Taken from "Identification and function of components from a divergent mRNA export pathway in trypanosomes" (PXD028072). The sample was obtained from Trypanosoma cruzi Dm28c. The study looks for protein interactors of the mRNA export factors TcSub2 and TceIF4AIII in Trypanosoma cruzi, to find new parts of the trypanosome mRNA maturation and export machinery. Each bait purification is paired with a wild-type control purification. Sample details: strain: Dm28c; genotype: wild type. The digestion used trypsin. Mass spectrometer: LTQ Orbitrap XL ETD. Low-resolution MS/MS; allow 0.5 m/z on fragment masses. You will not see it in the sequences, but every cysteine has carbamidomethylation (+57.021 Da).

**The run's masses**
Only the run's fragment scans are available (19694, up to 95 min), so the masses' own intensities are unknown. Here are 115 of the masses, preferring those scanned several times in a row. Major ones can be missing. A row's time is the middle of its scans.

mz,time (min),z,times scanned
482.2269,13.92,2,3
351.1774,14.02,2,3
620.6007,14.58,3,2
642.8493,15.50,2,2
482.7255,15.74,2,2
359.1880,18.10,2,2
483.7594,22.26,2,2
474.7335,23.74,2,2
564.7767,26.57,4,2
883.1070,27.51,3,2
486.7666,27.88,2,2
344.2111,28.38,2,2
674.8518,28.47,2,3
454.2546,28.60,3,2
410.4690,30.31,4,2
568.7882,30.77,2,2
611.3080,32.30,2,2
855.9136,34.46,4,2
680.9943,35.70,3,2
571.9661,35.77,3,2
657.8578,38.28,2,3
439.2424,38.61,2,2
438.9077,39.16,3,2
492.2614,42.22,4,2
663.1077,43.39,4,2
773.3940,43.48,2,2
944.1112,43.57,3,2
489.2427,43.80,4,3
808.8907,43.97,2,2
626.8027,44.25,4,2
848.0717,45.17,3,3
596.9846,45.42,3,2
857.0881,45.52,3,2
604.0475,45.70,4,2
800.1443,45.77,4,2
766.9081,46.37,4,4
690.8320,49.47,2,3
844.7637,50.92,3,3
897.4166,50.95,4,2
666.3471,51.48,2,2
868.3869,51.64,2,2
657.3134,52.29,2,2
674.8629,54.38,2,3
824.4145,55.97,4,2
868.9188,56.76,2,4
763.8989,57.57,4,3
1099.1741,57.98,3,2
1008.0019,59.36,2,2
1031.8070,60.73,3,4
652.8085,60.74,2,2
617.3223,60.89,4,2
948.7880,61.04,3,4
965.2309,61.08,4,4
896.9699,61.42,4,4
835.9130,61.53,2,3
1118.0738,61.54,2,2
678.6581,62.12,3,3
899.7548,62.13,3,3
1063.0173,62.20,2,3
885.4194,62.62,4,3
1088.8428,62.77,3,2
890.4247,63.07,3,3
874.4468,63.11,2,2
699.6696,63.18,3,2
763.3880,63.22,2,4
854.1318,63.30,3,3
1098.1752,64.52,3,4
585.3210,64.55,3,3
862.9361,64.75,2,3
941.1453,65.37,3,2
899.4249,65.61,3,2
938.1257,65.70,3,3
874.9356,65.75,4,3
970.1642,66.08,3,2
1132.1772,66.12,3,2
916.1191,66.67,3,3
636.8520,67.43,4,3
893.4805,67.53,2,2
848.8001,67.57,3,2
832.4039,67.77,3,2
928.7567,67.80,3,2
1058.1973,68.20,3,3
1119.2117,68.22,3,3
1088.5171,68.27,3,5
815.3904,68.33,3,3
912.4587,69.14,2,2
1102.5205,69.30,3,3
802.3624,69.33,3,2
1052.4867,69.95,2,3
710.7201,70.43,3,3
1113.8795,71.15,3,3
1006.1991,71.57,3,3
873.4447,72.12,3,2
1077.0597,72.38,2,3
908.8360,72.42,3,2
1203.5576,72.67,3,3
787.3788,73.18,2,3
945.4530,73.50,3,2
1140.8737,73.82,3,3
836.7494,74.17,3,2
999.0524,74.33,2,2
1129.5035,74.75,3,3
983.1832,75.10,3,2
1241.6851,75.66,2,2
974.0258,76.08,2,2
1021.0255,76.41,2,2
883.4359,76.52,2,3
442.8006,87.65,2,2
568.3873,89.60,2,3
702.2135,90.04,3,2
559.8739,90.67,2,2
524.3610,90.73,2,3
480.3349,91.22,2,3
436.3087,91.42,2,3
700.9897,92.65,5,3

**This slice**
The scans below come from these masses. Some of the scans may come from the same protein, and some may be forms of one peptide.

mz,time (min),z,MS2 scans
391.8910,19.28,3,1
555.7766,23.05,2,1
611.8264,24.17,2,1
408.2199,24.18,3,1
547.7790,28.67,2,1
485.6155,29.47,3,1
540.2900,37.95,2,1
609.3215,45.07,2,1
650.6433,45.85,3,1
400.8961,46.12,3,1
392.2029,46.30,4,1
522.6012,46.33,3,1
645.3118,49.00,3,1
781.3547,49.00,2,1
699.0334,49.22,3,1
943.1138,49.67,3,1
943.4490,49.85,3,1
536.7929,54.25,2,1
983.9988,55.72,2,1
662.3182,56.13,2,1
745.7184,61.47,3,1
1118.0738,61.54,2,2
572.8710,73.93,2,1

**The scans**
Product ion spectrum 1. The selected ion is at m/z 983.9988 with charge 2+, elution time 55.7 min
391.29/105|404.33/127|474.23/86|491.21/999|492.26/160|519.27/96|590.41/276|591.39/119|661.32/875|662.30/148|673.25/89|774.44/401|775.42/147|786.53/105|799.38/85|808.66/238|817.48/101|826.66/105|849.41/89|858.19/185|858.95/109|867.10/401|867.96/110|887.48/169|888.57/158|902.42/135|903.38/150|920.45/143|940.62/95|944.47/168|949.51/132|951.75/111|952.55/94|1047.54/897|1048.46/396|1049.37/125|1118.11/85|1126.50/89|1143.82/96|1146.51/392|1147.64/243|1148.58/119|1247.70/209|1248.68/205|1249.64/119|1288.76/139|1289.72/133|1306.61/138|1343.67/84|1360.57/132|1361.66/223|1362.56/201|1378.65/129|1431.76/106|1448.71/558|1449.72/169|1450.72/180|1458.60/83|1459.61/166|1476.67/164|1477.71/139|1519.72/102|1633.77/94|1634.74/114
Identified fragments: y4 at 404.33; y5 at 491.21; y6 at 590.41; y7 at 661.32; y8 at 774.44; y9 at 887.48; y10 at 1047.54; y11 at 1146.51; y12 at 1247.70; y13 at 1361.66; y14 at 1448.71; y15 at 1519.72; y17 at 1633.77; y17(2+) at 817.48; y18(2+) at 867.10; b4 at 391.29; b6 at 519.27; b10 at 920.45; b13 at 1306.61; b15 at 1476.67; b17 at 1634.74; y5-NH3 at 474.23; y13-H2O at 1343.67; b10-NH3 at 903.38; b14-NH3 at 1360.57; b15-NH3 at 1459.61; b10-H2O or y19(2+) at 902.42; y5 isotope at 492.26; y6 isotope at 591.39; y7 isotope at 662.30; y8 isotope at 775.42; y10 isotope at 1048.46; y11 isotope at 1147.64; y12 isotope at 1248.68; y13 isotope at 1362.56; y14 isotope at 1449.72; b15 isotope at 1477.71
Ranking:
- YAVGGASNTVCLLAVSAEGK: 99%
From: Present in the outer mitochondrial membrane proteome 22 (C4B63_9g383, A0A2V2VUD0)

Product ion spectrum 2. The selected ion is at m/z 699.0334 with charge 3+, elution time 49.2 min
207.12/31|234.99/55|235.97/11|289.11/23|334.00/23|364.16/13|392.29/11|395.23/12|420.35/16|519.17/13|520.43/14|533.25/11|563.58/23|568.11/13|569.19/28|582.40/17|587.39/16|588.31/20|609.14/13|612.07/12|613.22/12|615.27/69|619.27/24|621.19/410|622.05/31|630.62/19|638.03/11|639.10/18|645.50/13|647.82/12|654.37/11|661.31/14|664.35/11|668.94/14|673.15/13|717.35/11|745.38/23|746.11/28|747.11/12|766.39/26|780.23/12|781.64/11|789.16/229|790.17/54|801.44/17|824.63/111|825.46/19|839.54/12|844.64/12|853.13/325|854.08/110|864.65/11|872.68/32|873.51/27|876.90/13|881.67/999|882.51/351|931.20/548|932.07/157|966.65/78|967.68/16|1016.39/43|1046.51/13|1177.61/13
Compared with scan 1, this peptide measures about 128.10 Da heavier. Moved by the same mass, divided by the ion's charge: scan 1's y5 to 619.27 (y6 here), y17(2+) to 881.67 (y18(2+) here), y18(2+) to 931.20 (y19(2+) here).
Identified fragments: y6 at 619.27; y14(2+) at 745.38; y16(2+) at 824.63; y17(2+) at 853.13; y17(3+) at 569.19; y18(2+) at 881.67; y19(2+) at 931.20; y19(3+) at 621.19; b2 at 234.99; b3 at 334.00; a2 at 207.12; y8 or y15(2+) at 789.16
Ranking:
- YAVGGASNTVCLLAVSAEGKK: 99%
From: Present in the outer mitochondrial membrane proteome 22 (C4B63_9g383, A0A2V2VUD0)

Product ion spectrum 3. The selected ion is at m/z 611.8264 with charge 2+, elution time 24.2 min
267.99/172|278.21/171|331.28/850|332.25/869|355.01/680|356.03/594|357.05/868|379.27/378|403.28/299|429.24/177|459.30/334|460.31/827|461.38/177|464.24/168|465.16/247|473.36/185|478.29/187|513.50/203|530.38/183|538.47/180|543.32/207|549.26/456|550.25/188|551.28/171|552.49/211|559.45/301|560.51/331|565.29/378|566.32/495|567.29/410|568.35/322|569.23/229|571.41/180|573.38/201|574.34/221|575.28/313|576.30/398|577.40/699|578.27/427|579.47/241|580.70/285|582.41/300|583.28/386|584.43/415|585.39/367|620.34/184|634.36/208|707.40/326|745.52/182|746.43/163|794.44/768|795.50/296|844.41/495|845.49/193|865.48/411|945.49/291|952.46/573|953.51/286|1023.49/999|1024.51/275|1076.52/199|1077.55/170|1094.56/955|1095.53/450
Identified fragments: y2 at 278.21; y3 at 379.27; y4 at 478.29; y5 at 549.26; y6 at 620.34; y7 at 707.40; y8 at 794.44; y9 at 865.48; y10 at 952.46; y11 at 1023.49; y12 at 1094.56; b5 at 429.24; b9 at 745.52; b10 at 844.41; b11 at 945.49; b11(2+) at 473.36; b12 at 1076.52; y5 isotope at 550.25; y8 isotope at 795.50; b10 isotope at 845.49; y10 isotope at 953.51; y11 isotope at 1024.51; y12 isotope at 1095.53
Ranking:
- KAASASSAAVTMK: 99%
From: Present in the outer mitochondrial membrane proteome 22 (C4B63_9g383, A0A2V2VUD0)

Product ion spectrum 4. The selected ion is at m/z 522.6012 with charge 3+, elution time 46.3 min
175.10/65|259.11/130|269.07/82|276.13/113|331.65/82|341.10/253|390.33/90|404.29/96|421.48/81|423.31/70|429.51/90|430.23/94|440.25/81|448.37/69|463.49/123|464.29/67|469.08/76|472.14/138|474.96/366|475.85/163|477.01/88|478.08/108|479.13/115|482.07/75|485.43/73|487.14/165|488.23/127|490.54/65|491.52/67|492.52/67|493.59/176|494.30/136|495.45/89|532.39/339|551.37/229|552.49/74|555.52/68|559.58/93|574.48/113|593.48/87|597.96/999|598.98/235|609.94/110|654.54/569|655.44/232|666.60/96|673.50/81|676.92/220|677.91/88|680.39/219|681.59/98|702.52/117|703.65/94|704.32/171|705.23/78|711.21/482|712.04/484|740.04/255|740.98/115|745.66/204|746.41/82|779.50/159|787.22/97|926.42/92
Identified fragments: y1 at 175.10; y3 at 404.29; y4 at 551.37; y5 at 680.39; y6 at 779.50; y6(2+) at 390.33; y7 at 926.42; y8(2+) at 532.39; y9(2+) at 597.96; y10(2+) at 654.54; y11(2+) at 711.21; y11(3+) at 474.96; y12(2+) at 740.04; b3 at 259.11; b7 at 787.22; b5-H2O at 485.43; y4 isotope at 552.49
Ranking:
- SGNLMHFVEFTKR: 99%
From: Present in the outer mitochondrial membrane proteome 22 (C4B63_9g383, A0A2V2VUD0)

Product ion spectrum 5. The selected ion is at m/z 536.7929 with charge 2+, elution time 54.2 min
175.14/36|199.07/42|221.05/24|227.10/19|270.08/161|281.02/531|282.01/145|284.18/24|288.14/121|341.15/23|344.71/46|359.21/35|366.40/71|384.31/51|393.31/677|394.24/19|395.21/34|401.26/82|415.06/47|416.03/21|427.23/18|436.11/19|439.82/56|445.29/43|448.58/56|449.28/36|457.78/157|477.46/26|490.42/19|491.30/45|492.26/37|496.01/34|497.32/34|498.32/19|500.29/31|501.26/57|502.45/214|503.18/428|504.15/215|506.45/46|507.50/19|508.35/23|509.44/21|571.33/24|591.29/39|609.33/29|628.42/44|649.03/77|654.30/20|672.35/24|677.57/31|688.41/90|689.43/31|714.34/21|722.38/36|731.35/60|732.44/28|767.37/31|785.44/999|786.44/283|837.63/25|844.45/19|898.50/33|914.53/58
Identified fragments: y1 at 175.14; y3 at 401.26; y4 at 502.45; y5 at 688.41; y5(2+) at 344.71; y6 at 785.44; y6(2+) at 393.31; y7 at 914.53; y7(2+) at 457.78; y8(2+) at 501.26; b5 at 571.33; b6 at 672.35; b8 at 898.50; b3-H2O at 270.08; b6-H2O at 654.30; b3 or y2 at 288.14; y5 isotope at 689.43; y6 isotope at 786.44
Ranking:
- ASEPWTLLR: 99%
From: Present in the outer mitochondrial membrane proteome 22 (C4B63_9g383, A0A2V2VUD0)

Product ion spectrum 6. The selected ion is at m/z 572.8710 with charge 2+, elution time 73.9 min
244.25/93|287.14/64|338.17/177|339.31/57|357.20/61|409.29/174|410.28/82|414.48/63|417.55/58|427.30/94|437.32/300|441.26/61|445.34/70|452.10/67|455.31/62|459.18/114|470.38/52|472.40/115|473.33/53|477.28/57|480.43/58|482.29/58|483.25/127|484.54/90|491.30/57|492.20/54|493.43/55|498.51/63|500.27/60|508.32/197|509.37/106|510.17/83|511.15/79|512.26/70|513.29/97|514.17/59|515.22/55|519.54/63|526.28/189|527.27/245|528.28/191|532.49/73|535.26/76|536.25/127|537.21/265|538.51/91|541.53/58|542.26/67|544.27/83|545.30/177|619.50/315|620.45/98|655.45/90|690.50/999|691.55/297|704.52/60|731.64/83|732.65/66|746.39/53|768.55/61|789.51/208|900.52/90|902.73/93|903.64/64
Identified fragments: y4 at 472.40; y5 at 619.50; y6 at 690.50; y7 at 789.51; y8 at 902.73; b4 at 455.31; b5 at 526.28; b3-H2O at 338.17; b4-H2O at 437.32; b5-H2O at 508.32; b6-H2O at 655.45; b7-H2O at 768.55; a4 at 427.30; y5 isotope at 620.45; y6 isotope at 691.55; y8 isotope at 903.64
Ranking:
- ELLVAFLVLK: 99%
From: Present in the outer mitochondrial membrane proteome 22 (C4B63_9g383, A0A2V2VUD0)

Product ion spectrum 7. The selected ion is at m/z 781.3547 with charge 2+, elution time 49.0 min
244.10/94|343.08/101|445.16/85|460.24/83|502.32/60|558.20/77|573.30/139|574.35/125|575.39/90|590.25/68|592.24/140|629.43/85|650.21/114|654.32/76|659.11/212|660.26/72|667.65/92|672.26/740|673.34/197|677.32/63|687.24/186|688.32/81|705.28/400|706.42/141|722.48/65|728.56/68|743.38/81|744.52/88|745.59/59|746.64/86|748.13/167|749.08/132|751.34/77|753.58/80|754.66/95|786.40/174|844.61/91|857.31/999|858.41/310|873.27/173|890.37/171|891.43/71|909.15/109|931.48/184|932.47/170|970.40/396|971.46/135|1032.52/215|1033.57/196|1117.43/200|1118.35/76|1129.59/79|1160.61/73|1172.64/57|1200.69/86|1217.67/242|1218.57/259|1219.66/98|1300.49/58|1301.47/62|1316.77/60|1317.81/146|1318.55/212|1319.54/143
Identified fragments: y2 at 244.10; y4 at 460.24; y6 at 672.26; y7 at 786.40; y8 at 857.31; y9 at 970.40; y10 at 1117.43; b4 at 445.16; b5 at 592.24; b6 at 705.28; b8 at 890.37; b12 at 1318.55; y5-NH3 at 558.20; y6-H2O at 654.32; b6-H2O at 687.24; b8-NH3 at 873.27; b12-H2O at 1300.49; b12-NH3 at 1301.47; a6 at 677.32; y6 isotope at 673.34; b6-H2O isotope at 688.32; b6 isotope at 706.42; y8 isotope at 858.41; b8 isotope at 891.43; y9 isotope at 971.46; y10 isotope at 1118.35; b12 isotope at 1319.54
Ranking:
- DAEEFLANPDSEPK: 99%
From: Present in the outer mitochondrial membrane proteome 22 (C4B63_9g383, A0A2V2VUD0)

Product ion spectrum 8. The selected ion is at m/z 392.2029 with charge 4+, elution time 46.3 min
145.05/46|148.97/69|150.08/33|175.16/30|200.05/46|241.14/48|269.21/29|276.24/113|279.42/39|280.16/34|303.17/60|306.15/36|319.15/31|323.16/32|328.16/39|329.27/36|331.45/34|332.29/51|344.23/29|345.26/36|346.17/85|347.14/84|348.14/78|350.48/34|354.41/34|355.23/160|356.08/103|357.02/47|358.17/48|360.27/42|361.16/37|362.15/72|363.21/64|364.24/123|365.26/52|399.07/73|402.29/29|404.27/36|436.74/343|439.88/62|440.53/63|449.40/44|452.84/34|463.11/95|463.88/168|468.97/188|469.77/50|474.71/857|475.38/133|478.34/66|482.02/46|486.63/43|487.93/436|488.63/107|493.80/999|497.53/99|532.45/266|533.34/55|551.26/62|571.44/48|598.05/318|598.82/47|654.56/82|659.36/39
Same neutral mass as scan 4, in a different charge state and at about the same time. Shared peaks include that scan's y1, y3, y4, y8(2+), y9(2+), y10(2+) and y11(3+).
Identified fragments: y1 at 175.16; y2 at 303.17; y3 at 404.27; y4 at 551.26; y4(2+) at 276.24; y7(2+) at 463.88; y8(2+) at 532.45; y9(2+) at 598.05; y10(2+) at 654.56; y10(3+) at 436.74; y11(3+) at 474.71; y12(3+) at 493.80; b2 at 145.05; b4-NH3 or y8(3+) at 355.23
Ranking:
- SGNLMHFVEFTKR: 99%
From: Present in the outer mitochondrial membrane proteome 22 (C4B63_9g383, A0A2V2VUD0)

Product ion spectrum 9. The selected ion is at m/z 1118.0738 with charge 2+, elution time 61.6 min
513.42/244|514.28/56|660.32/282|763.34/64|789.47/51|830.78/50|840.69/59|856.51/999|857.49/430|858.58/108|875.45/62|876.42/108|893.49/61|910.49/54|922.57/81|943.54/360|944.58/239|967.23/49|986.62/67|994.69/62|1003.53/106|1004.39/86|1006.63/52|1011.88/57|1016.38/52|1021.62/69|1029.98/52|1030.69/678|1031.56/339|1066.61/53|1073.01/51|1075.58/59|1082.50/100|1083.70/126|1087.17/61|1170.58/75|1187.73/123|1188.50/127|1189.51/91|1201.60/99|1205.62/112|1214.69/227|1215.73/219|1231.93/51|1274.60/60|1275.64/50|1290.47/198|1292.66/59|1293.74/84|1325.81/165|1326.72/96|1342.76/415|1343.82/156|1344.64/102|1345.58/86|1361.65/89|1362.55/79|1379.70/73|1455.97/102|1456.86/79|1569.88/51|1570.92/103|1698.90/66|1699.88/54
Identified fragments: y5 at 513.42; y6 at 660.32; y8 at 856.51; y9 at 943.54; y10 at 1030.69; y12 at 1214.69; y13 at 1342.76; y14 at 1455.97; y15 at 1569.88; y16 at 1698.90; y18(2+) at 967.23; b9 at 893.49; b10 at 1021.62; b12 at 1205.62; b13 at 1292.66; b14 at 1379.70; y11-H2O at 1083.70; y13-NH3 at 1325.81; y17-H2O(2+) at 922.57; b8-NH3 at 763.34; b9-H2O at 875.45; b9-NH3 at 876.42; b10-H2O at 1003.53; b12-NH3 at 1188.50; b13-H2O at 1274.60; b14-H2O at 1361.65; y5 isotope at 514.28; y8 isotope at 857.49; y9 isotope at 944.58; y10 isotope at 1031.56; b12-NH3 isotope at 1189.51; y12 isotope at 1215.73; y13-NH3 isotope at 1326.72; y13 isotope at 1343.82; y14 isotope at 1456.86; y16 isotope at 1699.88
Ranking:
- SSGAAYENIQLASSPVFGPALR: 99%
From: Present in the outer mitochondrial membrane proteome 22 (C4B63_9g383, A0A2V2VUD0)

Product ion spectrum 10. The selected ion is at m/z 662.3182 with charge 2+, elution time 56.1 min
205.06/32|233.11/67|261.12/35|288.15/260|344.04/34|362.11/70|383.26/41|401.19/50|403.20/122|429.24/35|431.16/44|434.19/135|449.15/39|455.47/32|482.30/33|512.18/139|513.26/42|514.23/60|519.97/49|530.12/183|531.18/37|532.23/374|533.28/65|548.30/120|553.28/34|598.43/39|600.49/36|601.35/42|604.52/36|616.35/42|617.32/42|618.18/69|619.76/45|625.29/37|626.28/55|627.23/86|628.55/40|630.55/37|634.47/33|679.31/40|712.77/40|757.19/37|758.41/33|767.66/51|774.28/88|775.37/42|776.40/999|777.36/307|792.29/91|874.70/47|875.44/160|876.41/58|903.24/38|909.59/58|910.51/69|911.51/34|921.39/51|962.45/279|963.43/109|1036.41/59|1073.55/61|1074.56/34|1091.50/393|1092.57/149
Identified fragments: y2 at 288.15; y3 at 403.20; y4 at 532.23; y6 at 776.40; y7 at 875.44; y8 at 962.45; y9 at 1091.50; b2 at 233.11; b3 at 362.11; b4 at 449.15; b5 at 548.30; b6 at 679.31; b7 at 792.29; b8 at 921.39; b9 at 1036.41; y4-H2O at 514.23; y5-H2O at 627.23; y9-H2O at 1073.55; b3-H2O at 344.04; b4-H2O at 431.16; b5-H2O at 530.12; b7-H2O at 774.28; a2 at 205.06; b5-H2O isotope at 531.18; y4 isotope at 533.28; b7-H2O isotope at 775.37; y6 isotope at 777.36; y7 isotope at 876.41; y8 isotope at 963.43; y9 isotope at 1092.57
Ranking:
- TMESVMLEDLR: 99%
From: Present in the outer mitochondrial membrane proteome 22 (C4B63_9g383, A0A2V2VUD0)

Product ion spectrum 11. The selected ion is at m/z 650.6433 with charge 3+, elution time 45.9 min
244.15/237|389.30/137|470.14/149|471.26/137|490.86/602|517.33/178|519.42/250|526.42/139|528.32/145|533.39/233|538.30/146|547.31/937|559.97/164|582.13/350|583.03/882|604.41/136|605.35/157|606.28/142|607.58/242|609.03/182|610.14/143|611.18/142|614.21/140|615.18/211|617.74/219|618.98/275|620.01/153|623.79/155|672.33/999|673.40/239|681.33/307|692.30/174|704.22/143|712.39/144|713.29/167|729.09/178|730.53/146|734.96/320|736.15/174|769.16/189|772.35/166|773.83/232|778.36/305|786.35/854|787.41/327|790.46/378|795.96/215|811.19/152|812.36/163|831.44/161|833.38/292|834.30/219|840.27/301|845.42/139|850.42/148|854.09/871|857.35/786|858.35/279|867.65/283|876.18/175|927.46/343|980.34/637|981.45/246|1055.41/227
Relative to scan 7, this peptide measures about 388.21 Da heavier. The peaks in common include that scan's y2, y6, y7 and y8. Moved by the same mass: that scan's b4 to 833.38 (b7 here), b5 to 980.34 (b8 here).
Identified fragments: y2 at 244.15; y6 at 672.33; y7 at 786.35; y8 at 857.35; y11(2+) at 623.79; b3 at 389.30; b6 at 704.22; b7 at 833.38; b8 at 980.34; b8(2+) at 490.86; b9(2+) at 547.31; b10(2+) at 583.03; b15(2+) at 854.09; b9-H2O(2+) at 538.30; y6 isotope at 673.40; y7 isotope at 787.41; y8 isotope at 858.35; b8 isotope at 981.45
Ranking:
- M[Oxidation]LKDAEEFLANPDSEPK: 99%
From: Present in the outer mitochondrial membrane proteome 22 (C4B63_9g383, A0A2V2VUD0)

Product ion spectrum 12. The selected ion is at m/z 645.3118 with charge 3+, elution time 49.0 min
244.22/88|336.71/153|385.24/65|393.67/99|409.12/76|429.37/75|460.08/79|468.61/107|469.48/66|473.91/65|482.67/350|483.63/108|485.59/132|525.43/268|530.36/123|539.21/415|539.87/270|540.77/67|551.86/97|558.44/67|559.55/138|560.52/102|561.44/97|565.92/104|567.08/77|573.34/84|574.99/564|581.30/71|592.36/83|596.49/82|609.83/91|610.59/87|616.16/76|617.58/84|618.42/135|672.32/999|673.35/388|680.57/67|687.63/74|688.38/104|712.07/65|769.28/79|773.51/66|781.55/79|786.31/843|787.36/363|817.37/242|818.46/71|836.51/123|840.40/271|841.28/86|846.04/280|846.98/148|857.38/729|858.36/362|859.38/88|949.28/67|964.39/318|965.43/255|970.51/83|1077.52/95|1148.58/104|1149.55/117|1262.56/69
Against scan 11, this peptide measures about 15.99 Da lighter. Recurring here: scan 11's y2, y6, y7 and y8. Shifted by that mass, divided by the ion's charge: scan 11's b7 to 817.37, b8 to 964.39, b8(2+) to 482.67, b9(2+) to 539.21, b10(2+) to 574.99.
Identified fragments: y2 at 244.22; y4 at 460.08; y6 at 672.32; y6(2+) at 336.71; y7 at 786.31; y7(2+) at 393.67; y8 at 857.38; y8(2+) at 429.37; y9 at 970.51; y9(2+) at 485.59; y10(2+) at 559.55; b7 at 817.37; b7(2+) at 409.12; b8 at 964.39; b8(2+) at 482.67; b9 at 1077.52; b9(2+) at 539.21; b10 at 1148.58; b10(2+) at 574.99; b11 at 1262.56; b12(2+) at 680.57; b15(2+) at 846.04; y7-NH3 at 769.28; y8-NH3 at 840.40; y15-H2O(2+) at 836.51; b8-H2O(2+) at 473.91; b9-H2O(2+) at 530.36; b10-H2O(2+) at 565.92; b6 or y12(2+) at 688.38; y6 isotope at 673.35; y7 isotope at 787.36; b7 isotope at 818.46; y8-NH3 isotope at 841.28; y8 isotope at 858.36
Ranking:
- MLKDAEEFLANPDSEPK: 99%
From: Present in the outer mitochondrial membrane proteome 22 (C4B63_9g383, A0A2V2VUD0)

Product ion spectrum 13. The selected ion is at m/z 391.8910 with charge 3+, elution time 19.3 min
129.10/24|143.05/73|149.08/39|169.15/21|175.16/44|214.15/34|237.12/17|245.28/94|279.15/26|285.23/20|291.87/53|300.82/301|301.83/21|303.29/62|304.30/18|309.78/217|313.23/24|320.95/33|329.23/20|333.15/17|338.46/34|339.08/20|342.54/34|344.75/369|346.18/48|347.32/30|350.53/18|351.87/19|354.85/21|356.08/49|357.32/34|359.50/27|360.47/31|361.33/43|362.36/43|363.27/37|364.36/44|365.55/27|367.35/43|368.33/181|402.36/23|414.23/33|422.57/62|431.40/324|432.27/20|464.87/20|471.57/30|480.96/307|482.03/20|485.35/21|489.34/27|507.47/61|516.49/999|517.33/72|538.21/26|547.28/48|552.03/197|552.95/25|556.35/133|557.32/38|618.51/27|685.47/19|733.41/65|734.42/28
Identified fragments: y1 at 175.16; y2 at 303.29; y3 at 402.36; y4 at 489.34; y5(2+) at 309.78; y6 at 733.41; y7(2+) at 431.40; y8(2+) at 480.96; y9(2+) at 516.49; y9(3+) at 344.75; y10(2+) at 552.03; y10(3+) at 368.33; b2 at 143.05; b3 at 214.15; b4 at 313.23; b6 at 556.35; b7 at 685.47; y5-H2O(2+) at 300.82; y4(2+) or y6(3+) at 245.28; b6 isotope at 557.32; y6 isotope at 734.42
Ranking:
- AAAVKDESVKR: 99%
From: Present in the outer mitochondrial membrane proteome 22 (C4B63_9g383, A0A2V2VUD0)

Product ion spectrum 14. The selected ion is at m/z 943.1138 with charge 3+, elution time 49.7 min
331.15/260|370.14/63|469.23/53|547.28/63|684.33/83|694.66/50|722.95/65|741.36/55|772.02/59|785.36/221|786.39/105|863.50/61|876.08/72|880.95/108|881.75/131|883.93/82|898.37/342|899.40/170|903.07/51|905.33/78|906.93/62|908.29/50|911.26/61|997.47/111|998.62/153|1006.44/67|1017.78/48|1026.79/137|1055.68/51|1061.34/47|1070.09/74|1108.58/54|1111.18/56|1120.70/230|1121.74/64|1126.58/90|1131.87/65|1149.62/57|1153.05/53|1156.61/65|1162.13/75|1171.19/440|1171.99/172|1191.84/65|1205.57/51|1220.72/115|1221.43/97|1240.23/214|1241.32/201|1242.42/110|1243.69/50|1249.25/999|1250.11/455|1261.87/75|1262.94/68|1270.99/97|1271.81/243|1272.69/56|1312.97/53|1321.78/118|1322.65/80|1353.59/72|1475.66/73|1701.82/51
Identified fragments: y3 at 331.15; y5 at 547.28; y6 at 684.33; y7 at 785.36; y8 at 898.37; y9 at 997.47; y10 at 1126.58; y13 at 1475.66; y18(2+) at 1026.79; y19(2+) at 1070.09; y20(2+) at 1120.70; y21(2+) at 1171.19; y22(2+) at 1220.72; y23(2+) at 1270.99; y24(2+) at 1321.78; y24(3+) at 881.75; b12 at 1205.57; b16 at 1701.82; b23(2+) at 1249.25; y10-H2O at 1108.58; y21-H2O(2+) at 1162.13; b4-H2O at 370.14; b5-H2O at 469.23; b17-H2O(2+) at 906.93; b23-H2O(2+) at 1240.23; y7 isotope at 786.39; y8 isotope at 899.40
Ranking:
- NATTVTTSGKDEFSFDEVITHTDPSK: 99%
From: Present in the outer mitochondrial membrane proteome 22 (C4B63_9g383, A0A2V2VUD0)

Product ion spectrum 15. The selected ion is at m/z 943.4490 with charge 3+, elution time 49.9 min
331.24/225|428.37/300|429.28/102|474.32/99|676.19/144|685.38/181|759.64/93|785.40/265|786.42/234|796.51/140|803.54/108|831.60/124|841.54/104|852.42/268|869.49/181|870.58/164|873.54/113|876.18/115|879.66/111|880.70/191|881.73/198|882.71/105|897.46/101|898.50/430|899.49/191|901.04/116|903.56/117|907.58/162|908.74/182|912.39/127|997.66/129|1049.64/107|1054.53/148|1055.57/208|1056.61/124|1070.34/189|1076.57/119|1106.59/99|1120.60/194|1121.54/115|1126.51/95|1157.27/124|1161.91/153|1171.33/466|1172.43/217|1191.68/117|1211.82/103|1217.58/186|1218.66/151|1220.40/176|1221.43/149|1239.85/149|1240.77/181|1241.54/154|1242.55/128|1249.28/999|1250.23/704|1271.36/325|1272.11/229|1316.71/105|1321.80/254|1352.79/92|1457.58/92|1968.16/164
Identified fragments: y3 at 331.24; y7 at 785.40; y8 at 898.50; y9 at 997.66; y10 at 1126.51; y19(2+) at 1070.34; y20(2+) at 1120.60; y21(2+) at 1171.33; y23(2+) at 1271.36; y24(2+) at 1321.80; y24(3+) at 881.73; b11 at 1076.57; b13 at 1352.79; b22(2+) at 1191.68; b23(2+) at 1249.28; y4-H2O at 428.37; y22-H2O(2+) at 1211.82; y4-H2O isotope at 429.28; y8 isotope at 899.49
Ranking:
- NATTVTTSGKDEFSFDEVITHTDPSK isolated at M+1: 99%
From: Present in the outer mitochondrial membrane proteome 22 (C4B63_9g383, A0A2V2VUD0)

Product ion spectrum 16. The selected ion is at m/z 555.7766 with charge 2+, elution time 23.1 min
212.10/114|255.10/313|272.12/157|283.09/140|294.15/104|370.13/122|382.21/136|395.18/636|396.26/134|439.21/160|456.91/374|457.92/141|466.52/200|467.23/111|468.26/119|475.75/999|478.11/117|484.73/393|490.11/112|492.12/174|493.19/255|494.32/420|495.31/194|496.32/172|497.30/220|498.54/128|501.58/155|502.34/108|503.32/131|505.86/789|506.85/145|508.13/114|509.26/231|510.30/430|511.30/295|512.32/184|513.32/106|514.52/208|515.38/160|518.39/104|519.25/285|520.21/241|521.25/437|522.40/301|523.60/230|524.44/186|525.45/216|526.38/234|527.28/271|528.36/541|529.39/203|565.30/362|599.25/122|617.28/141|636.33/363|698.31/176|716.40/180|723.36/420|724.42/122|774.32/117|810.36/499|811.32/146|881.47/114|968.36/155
Identified fragments: y2 at 294.15; y3 at 395.18; y4 at 494.32; y5 at 565.30; y6 at 636.33; y7 at 723.36; y8 at 810.36; y9 at 881.47; y10 at 968.36; y10(2+) at 484.73; b8 at 617.28; b9 at 716.40; b3-H2O at 212.10; b4-H2O at 283.09; b5-H2O at 370.13; b8-H2O at 599.25; b9-H2O at 698.31; y3 isotope at 396.26; y7 isotope at 724.42; y8 isotope at 811.32
Ranking:
- AASASSAAVTM[Oxidation]K: 99%
From: Present in the outer mitochondrial membrane proteome 22 (C4B63_9g383, A0A2V2VUD0)

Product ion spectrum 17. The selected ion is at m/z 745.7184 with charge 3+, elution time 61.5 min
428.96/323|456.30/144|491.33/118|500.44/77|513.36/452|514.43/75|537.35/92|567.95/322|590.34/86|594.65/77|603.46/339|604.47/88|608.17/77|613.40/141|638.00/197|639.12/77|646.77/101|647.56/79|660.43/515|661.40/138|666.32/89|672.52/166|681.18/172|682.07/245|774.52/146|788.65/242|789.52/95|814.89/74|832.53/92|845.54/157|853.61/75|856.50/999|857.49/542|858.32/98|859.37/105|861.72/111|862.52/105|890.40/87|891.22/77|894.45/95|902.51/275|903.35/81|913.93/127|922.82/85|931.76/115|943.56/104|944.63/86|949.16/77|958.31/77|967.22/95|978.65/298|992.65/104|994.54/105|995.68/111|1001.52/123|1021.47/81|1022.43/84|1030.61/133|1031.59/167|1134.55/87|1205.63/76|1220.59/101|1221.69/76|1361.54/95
The same neutral mass as scan 9, at another charge and at about the same time. Recurring here: scan 9's b10, b12, y5, y6, y8, y9, y10 and y18(2+).
Identified fragments: y4 at 456.30; y5 at 513.36; y6 at 660.43; y8 at 856.50; y8(2+) at 428.96; y9 at 943.56; y10 at 1030.61; y12(2+) at 608.17; y17(2+) at 931.76; y18(2+) at 967.22; b6 at 537.35; b7 at 666.32; b10 at 1021.47; b11 at 1134.55; b11(2+) at 567.95; b12 at 1205.63; b12(2+) at 603.46; b13(2+) at 646.77; b16(2+) at 788.65; b18(2+) at 890.40; b13-H2O(2+) at 638.00; y5 isotope at 514.43; y6 isotope at 661.40; y8 isotope at 857.49
Ranking:
- SSGAAYENIQLASSPVFGPALR: 99%
From: Present in the outer mitochondrial membrane proteome 22 (C4B63_9g383, A0A2V2VUD0)

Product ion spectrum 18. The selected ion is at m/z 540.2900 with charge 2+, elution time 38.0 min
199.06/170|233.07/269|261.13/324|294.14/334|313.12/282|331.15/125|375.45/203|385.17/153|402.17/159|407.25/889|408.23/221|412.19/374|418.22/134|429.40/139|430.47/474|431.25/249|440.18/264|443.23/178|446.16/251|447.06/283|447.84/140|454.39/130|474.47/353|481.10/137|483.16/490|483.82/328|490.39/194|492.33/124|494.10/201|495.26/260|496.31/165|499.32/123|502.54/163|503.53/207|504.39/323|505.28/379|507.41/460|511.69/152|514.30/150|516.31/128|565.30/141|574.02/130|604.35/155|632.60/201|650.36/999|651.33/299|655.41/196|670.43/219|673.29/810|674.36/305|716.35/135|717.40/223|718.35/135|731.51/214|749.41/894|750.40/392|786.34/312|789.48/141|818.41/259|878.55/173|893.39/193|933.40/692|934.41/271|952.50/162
Identified fragments: y2 at 294.14; y3 at 407.25; y5 at 650.36; y6 at 749.41; y6(2+) at 375.45; y7 at 878.55; y8(2+) at 483.16; b4 at 331.15; b7 at 673.29; b8 at 786.34; b9 at 933.40; b4-H2O at 313.12; b5-H2O at 412.19; a5 at 402.17; y3 isotope at 408.23; y5 isotope at 651.33; b7 isotope at 674.36; y6 isotope at 750.40; b9 isotope at 934.41
Ranking:
- GGSEVKDLFK: 99%
From: Present in the outer mitochondrial membrane proteome 22 (C4B63_9g383, A0A2V2VUD0)

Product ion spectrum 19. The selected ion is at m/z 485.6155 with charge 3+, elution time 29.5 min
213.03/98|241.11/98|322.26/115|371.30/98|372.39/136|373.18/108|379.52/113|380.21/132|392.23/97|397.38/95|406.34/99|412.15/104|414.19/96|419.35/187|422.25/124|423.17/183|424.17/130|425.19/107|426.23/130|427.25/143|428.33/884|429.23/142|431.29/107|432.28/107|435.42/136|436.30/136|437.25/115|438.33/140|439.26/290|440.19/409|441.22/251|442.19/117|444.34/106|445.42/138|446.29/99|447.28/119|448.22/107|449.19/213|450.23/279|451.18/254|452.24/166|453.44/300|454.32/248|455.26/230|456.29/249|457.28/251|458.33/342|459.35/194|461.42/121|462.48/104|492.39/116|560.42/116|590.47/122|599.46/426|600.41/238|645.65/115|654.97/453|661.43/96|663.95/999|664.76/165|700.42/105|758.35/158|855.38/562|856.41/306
Identified fragments: y5 at 560.42; y6 at 661.43; y7 at 758.35; y8 at 855.38; y8(2+) at 428.33; y9(2+) at 492.39; y11(2+) at 599.46; y12(2+) at 663.95; b2-NH3 at 241.11; y8 isotope at 856.41
Ranking:
- KETLKPPTGTNIR: 95%
From: Present in the outer mitochondrial membrane proteome 22 (C4B63_9g383, A0A2V2VUD0)

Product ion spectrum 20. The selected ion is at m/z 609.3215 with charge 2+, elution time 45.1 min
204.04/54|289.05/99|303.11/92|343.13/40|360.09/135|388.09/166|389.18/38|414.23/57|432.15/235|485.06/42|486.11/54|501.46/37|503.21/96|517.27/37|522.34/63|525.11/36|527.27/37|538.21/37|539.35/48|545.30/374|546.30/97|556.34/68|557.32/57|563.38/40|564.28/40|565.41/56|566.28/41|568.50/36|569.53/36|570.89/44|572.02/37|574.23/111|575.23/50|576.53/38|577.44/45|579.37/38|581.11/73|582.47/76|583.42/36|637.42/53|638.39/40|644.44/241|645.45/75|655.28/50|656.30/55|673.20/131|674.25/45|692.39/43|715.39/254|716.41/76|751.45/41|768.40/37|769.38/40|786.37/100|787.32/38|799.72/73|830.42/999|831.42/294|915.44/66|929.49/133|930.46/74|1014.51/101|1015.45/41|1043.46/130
Identified fragments: y2 at 204.04; y3 at 303.11; y4 at 432.15; y5 at 545.30; y6 at 644.44; y7 at 715.39; y8 at 830.42; y9 at 929.49; y10 at 1043.46; b3 at 289.05; b4 at 388.09; b5 at 503.21; b6 at 574.23; b7 at 673.20; b8 at 786.37; b9 at 915.44; b10 at 1014.51; y4-H2O at 414.23; y5-H2O at 527.27; b5-H2O at 485.06; b5-NH3 at 486.11; b7-H2O at 655.28; b7-NH3 at 656.30; b8-H2O at 768.40; b8-NH3 at 769.38; a4 at 360.09; b4 isotope at 389.18; y5 isotope at 546.30; b6 isotope at 575.23; y6 isotope at 645.45; b7 isotope at 674.25; y7 isotope at 716.41; b8 isotope at 787.32; y8 isotope at 831.42; y9 isotope at 930.46; b10 isotope at 1015.45
Ranking:
- SSNVDAVLEVGK: 99%
From: Present in the outer mitochondrial membrane proteome 22 (C4B63_9g383, A0A2V2VUD0)

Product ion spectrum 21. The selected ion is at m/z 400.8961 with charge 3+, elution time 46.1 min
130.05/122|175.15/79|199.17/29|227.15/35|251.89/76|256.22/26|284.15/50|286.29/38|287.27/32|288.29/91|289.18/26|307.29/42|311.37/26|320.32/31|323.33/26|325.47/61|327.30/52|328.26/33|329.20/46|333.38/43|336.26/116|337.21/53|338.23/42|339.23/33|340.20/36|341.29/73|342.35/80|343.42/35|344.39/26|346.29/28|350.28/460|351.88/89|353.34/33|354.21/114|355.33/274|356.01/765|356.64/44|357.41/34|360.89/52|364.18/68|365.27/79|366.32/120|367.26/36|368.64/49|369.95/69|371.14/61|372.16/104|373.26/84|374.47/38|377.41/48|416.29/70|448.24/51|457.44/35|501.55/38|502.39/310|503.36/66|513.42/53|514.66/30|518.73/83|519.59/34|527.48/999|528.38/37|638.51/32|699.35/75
Relative to scan 5, the neutral mass is about 128.10 Da heavier. The peaks in common include scan 5's y1 and y4. Shifted by that mass: that scan's b5 to 699.35 (b6 here).
Identified fragments: y1 at 175.15; y2 at 288.29; y4 at 502.39; b4 at 416.29; b6 at 699.35; b6(2+) at 350.28; y4 isotope at 503.36
Ranking:
- KASEPWTLLR: 90%
From: Present in the outer mitochondrial membrane proteome 22 (C4B63_9g383, A0A2V2VUD0)

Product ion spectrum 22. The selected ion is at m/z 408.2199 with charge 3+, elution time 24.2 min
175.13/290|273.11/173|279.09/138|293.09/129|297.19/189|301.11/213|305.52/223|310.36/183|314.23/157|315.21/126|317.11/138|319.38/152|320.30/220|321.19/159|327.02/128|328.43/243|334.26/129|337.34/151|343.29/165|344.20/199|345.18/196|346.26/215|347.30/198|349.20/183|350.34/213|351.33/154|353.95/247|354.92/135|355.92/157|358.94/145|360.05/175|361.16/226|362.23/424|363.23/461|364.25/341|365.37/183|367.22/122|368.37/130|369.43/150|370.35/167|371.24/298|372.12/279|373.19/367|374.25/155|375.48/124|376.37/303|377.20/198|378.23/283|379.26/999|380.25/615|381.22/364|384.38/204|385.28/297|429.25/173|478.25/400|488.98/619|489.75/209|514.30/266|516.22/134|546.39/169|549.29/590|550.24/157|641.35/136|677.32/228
The same neutral mass as scan 3, in a different charge state and at about the same time. Shared peaks include scan 3's b5, y3, y4 and y5.
Identified fragments: y3 at 379.26; y4 at 478.25; y5 at 549.29; b5 at 429.25; b6 at 516.22; b9(2+) at 373.19; y5 isotope at 550.24
Ranking:
- KAASASSAAVTMK: 98%
From: Present in the outer mitochondrial membrane proteome 22 (C4B63_9g383, A0A2V2VUD0)

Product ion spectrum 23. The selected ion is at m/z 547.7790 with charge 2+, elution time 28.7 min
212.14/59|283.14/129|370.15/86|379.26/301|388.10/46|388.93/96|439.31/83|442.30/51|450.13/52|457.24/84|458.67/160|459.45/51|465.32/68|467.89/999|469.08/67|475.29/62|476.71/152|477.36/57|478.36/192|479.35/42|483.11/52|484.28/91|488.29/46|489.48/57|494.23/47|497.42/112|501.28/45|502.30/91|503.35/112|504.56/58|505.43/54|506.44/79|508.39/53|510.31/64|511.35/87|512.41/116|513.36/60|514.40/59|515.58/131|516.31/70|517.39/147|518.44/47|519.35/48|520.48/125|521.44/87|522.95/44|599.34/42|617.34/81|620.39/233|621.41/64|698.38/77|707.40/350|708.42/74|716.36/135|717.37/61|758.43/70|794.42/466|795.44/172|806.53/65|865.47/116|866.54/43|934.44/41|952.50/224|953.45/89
Relative to scan 16, the neutral mass is about 16.00 Da lighter. Shared peaks include that scan's b8 and b9. Shifted by that mass: scan 16's y3 to 379.26, y4 to 478.36, y6 to 620.39, y7 to 707.40, y8 to 794.42.
Identified fragments: y3 at 379.26; y4 at 478.36; y6 at 620.39; y7 at 707.40; y8 at 794.42; y9 at 865.47; y10 at 952.50; y10(2+) at 476.71; y11(2+) at 512.41; b6 at 475.29; b8 at 617.34; b9 at 716.36; y10-H2O at 934.44; y10-H2O(2+) at 467.89; b3-H2O at 212.14; b4-H2O at 283.14; b5-H2O at 370.15; b6-H2O at 457.24; b8-H2O at 599.34; b9-H2O at 698.38; y4 isotope at 479.35; y6 isotope at 621.41; y7 isotope at 708.42; b9 isotope at 717.37; y8 isotope at 795.44; y9 isotope at 866.54; y10 isotope at 953.45
Ranking:
- AASASSAAVTMK: 99%
From: Present in the outer mitochondrial membrane proteome 22 (C4B63_9g383, A0A2V2VUD0)

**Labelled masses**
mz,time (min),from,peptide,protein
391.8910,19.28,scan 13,AAAVKDESVKR,Present in the outer mitochondrial membrane proteome 22 (A0A2V2VUD0)
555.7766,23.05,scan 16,AASASSAAVTM[Oxidation]K,Present in the outer mitochondrial membrane proteome 22 (A0A2V2VUD0)
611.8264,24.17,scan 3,KAASASSAAVTMK,Present in the outer mitochondrial membrane proteome 22 (A0A2V2VUD0)
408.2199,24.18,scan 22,KAASASSAAVTMK,Present in the outer mitochondrial membrane proteome 22 (A0A2V2VUD0)
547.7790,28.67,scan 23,AASASSAAVTMK,Present in the outer mitochondrial membrane proteome 22 (A0A2V2VUD0)
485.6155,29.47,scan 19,KETLKPPTGTNIR,Present in the outer mitochondrial membrane proteome 22 (A0A2V2VUD0)
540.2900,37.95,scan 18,GGSEVKDLFK,Present in the outer mitochondrial membrane proteome 22 (A0A2V2VUD0)
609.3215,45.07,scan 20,SSNVDAVLEVGK,Present in the outer mitochondrial membrane proteome 22 (A0A2V2VUD0)
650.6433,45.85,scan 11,M[Oxidation]LKDAEEFLANPDSEPK,Present in the outer mitochondrial membrane proteome 22 (A0A2V2VUD0)
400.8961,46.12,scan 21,KASEPWTLLR,Present in the outer mitochondrial membrane proteome 22 (A0A2V2VUD0)
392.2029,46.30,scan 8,SGNLMHFVEFTKR,Present in the outer mitochondrial membrane proteome 22 (A0A2V2VUD0)
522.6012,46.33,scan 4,SGNLMHFVEFTKR,Present in the outer mitochondrial membrane proteome 22 (A0A2V2VUD0)
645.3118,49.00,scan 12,MLKDAEEFLANPDSEPK,Present in the outer mitochondrial membrane proteome 22 (A0A2V2VUD0)
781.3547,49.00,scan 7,DAEEFLANPDSEPK,Present in the outer mitochondrial membrane proteome 22 (A0A2V2VUD0)
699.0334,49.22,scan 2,YAVGGASNTVCLLAVSAEGKK,Present in the outer mitochondrial membrane proteome 22 (A0A2V2VUD0)
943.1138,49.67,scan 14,NATTVTTSGKDEFSFDEVITHTDPSK,Present in the outer mitochondrial membrane proteome 22 (A0A2V2VUD0)
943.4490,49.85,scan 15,NATTVTTSGKDEFSFDEVITHTDPSK isolated at M+1,Present in the outer mitochondrial membrane proteome 22 (A0A2V2VUD0)
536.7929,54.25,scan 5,ASEPWTLLR,Present in the outer mitochondrial membrane proteome 22 (A0A2V2VUD0)
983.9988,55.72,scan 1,YAVGGASNTVCLLAVSAEGK,Present in the outer mitochondrial membrane proteome 22 (A0A2V2VUD0)
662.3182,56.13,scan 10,TMESVMLEDLR,Present in the outer mitochondrial membrane proteome 22 (A0A2V2VUD0)
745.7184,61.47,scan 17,SSGAAYENIQLASSPVFGPALR,Present in the outer mitochondrial membrane proteome 22 (A0A2V2VUD0)
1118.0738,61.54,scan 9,SSGAAYENIQLASSPVFGPALR,Present in the outer mitochondrial membrane proteome 22 (A0A2V2VUD0)
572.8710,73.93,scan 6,ELLVAFLVLK,Present in the outer mitochondrial membrane proteome 22 (A0A2V2VUD0)

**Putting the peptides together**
- Scans 1, 2, 3, 4, 5, 6, 7, 8, 9, 10, 11, 12, 13, 14, 15, 16, 17, 18, 19, 20, 21, 22 and 23: 17 peptides of Present in the outer mitochondrial membrane proteome 22 (C4B63_9g383, A0A2V2VUD0). These scans cover residues 453-465, 473-522, 578-609, 638-647, 683-725, 737-749, 756-766 and 774-790 of its 792 residues.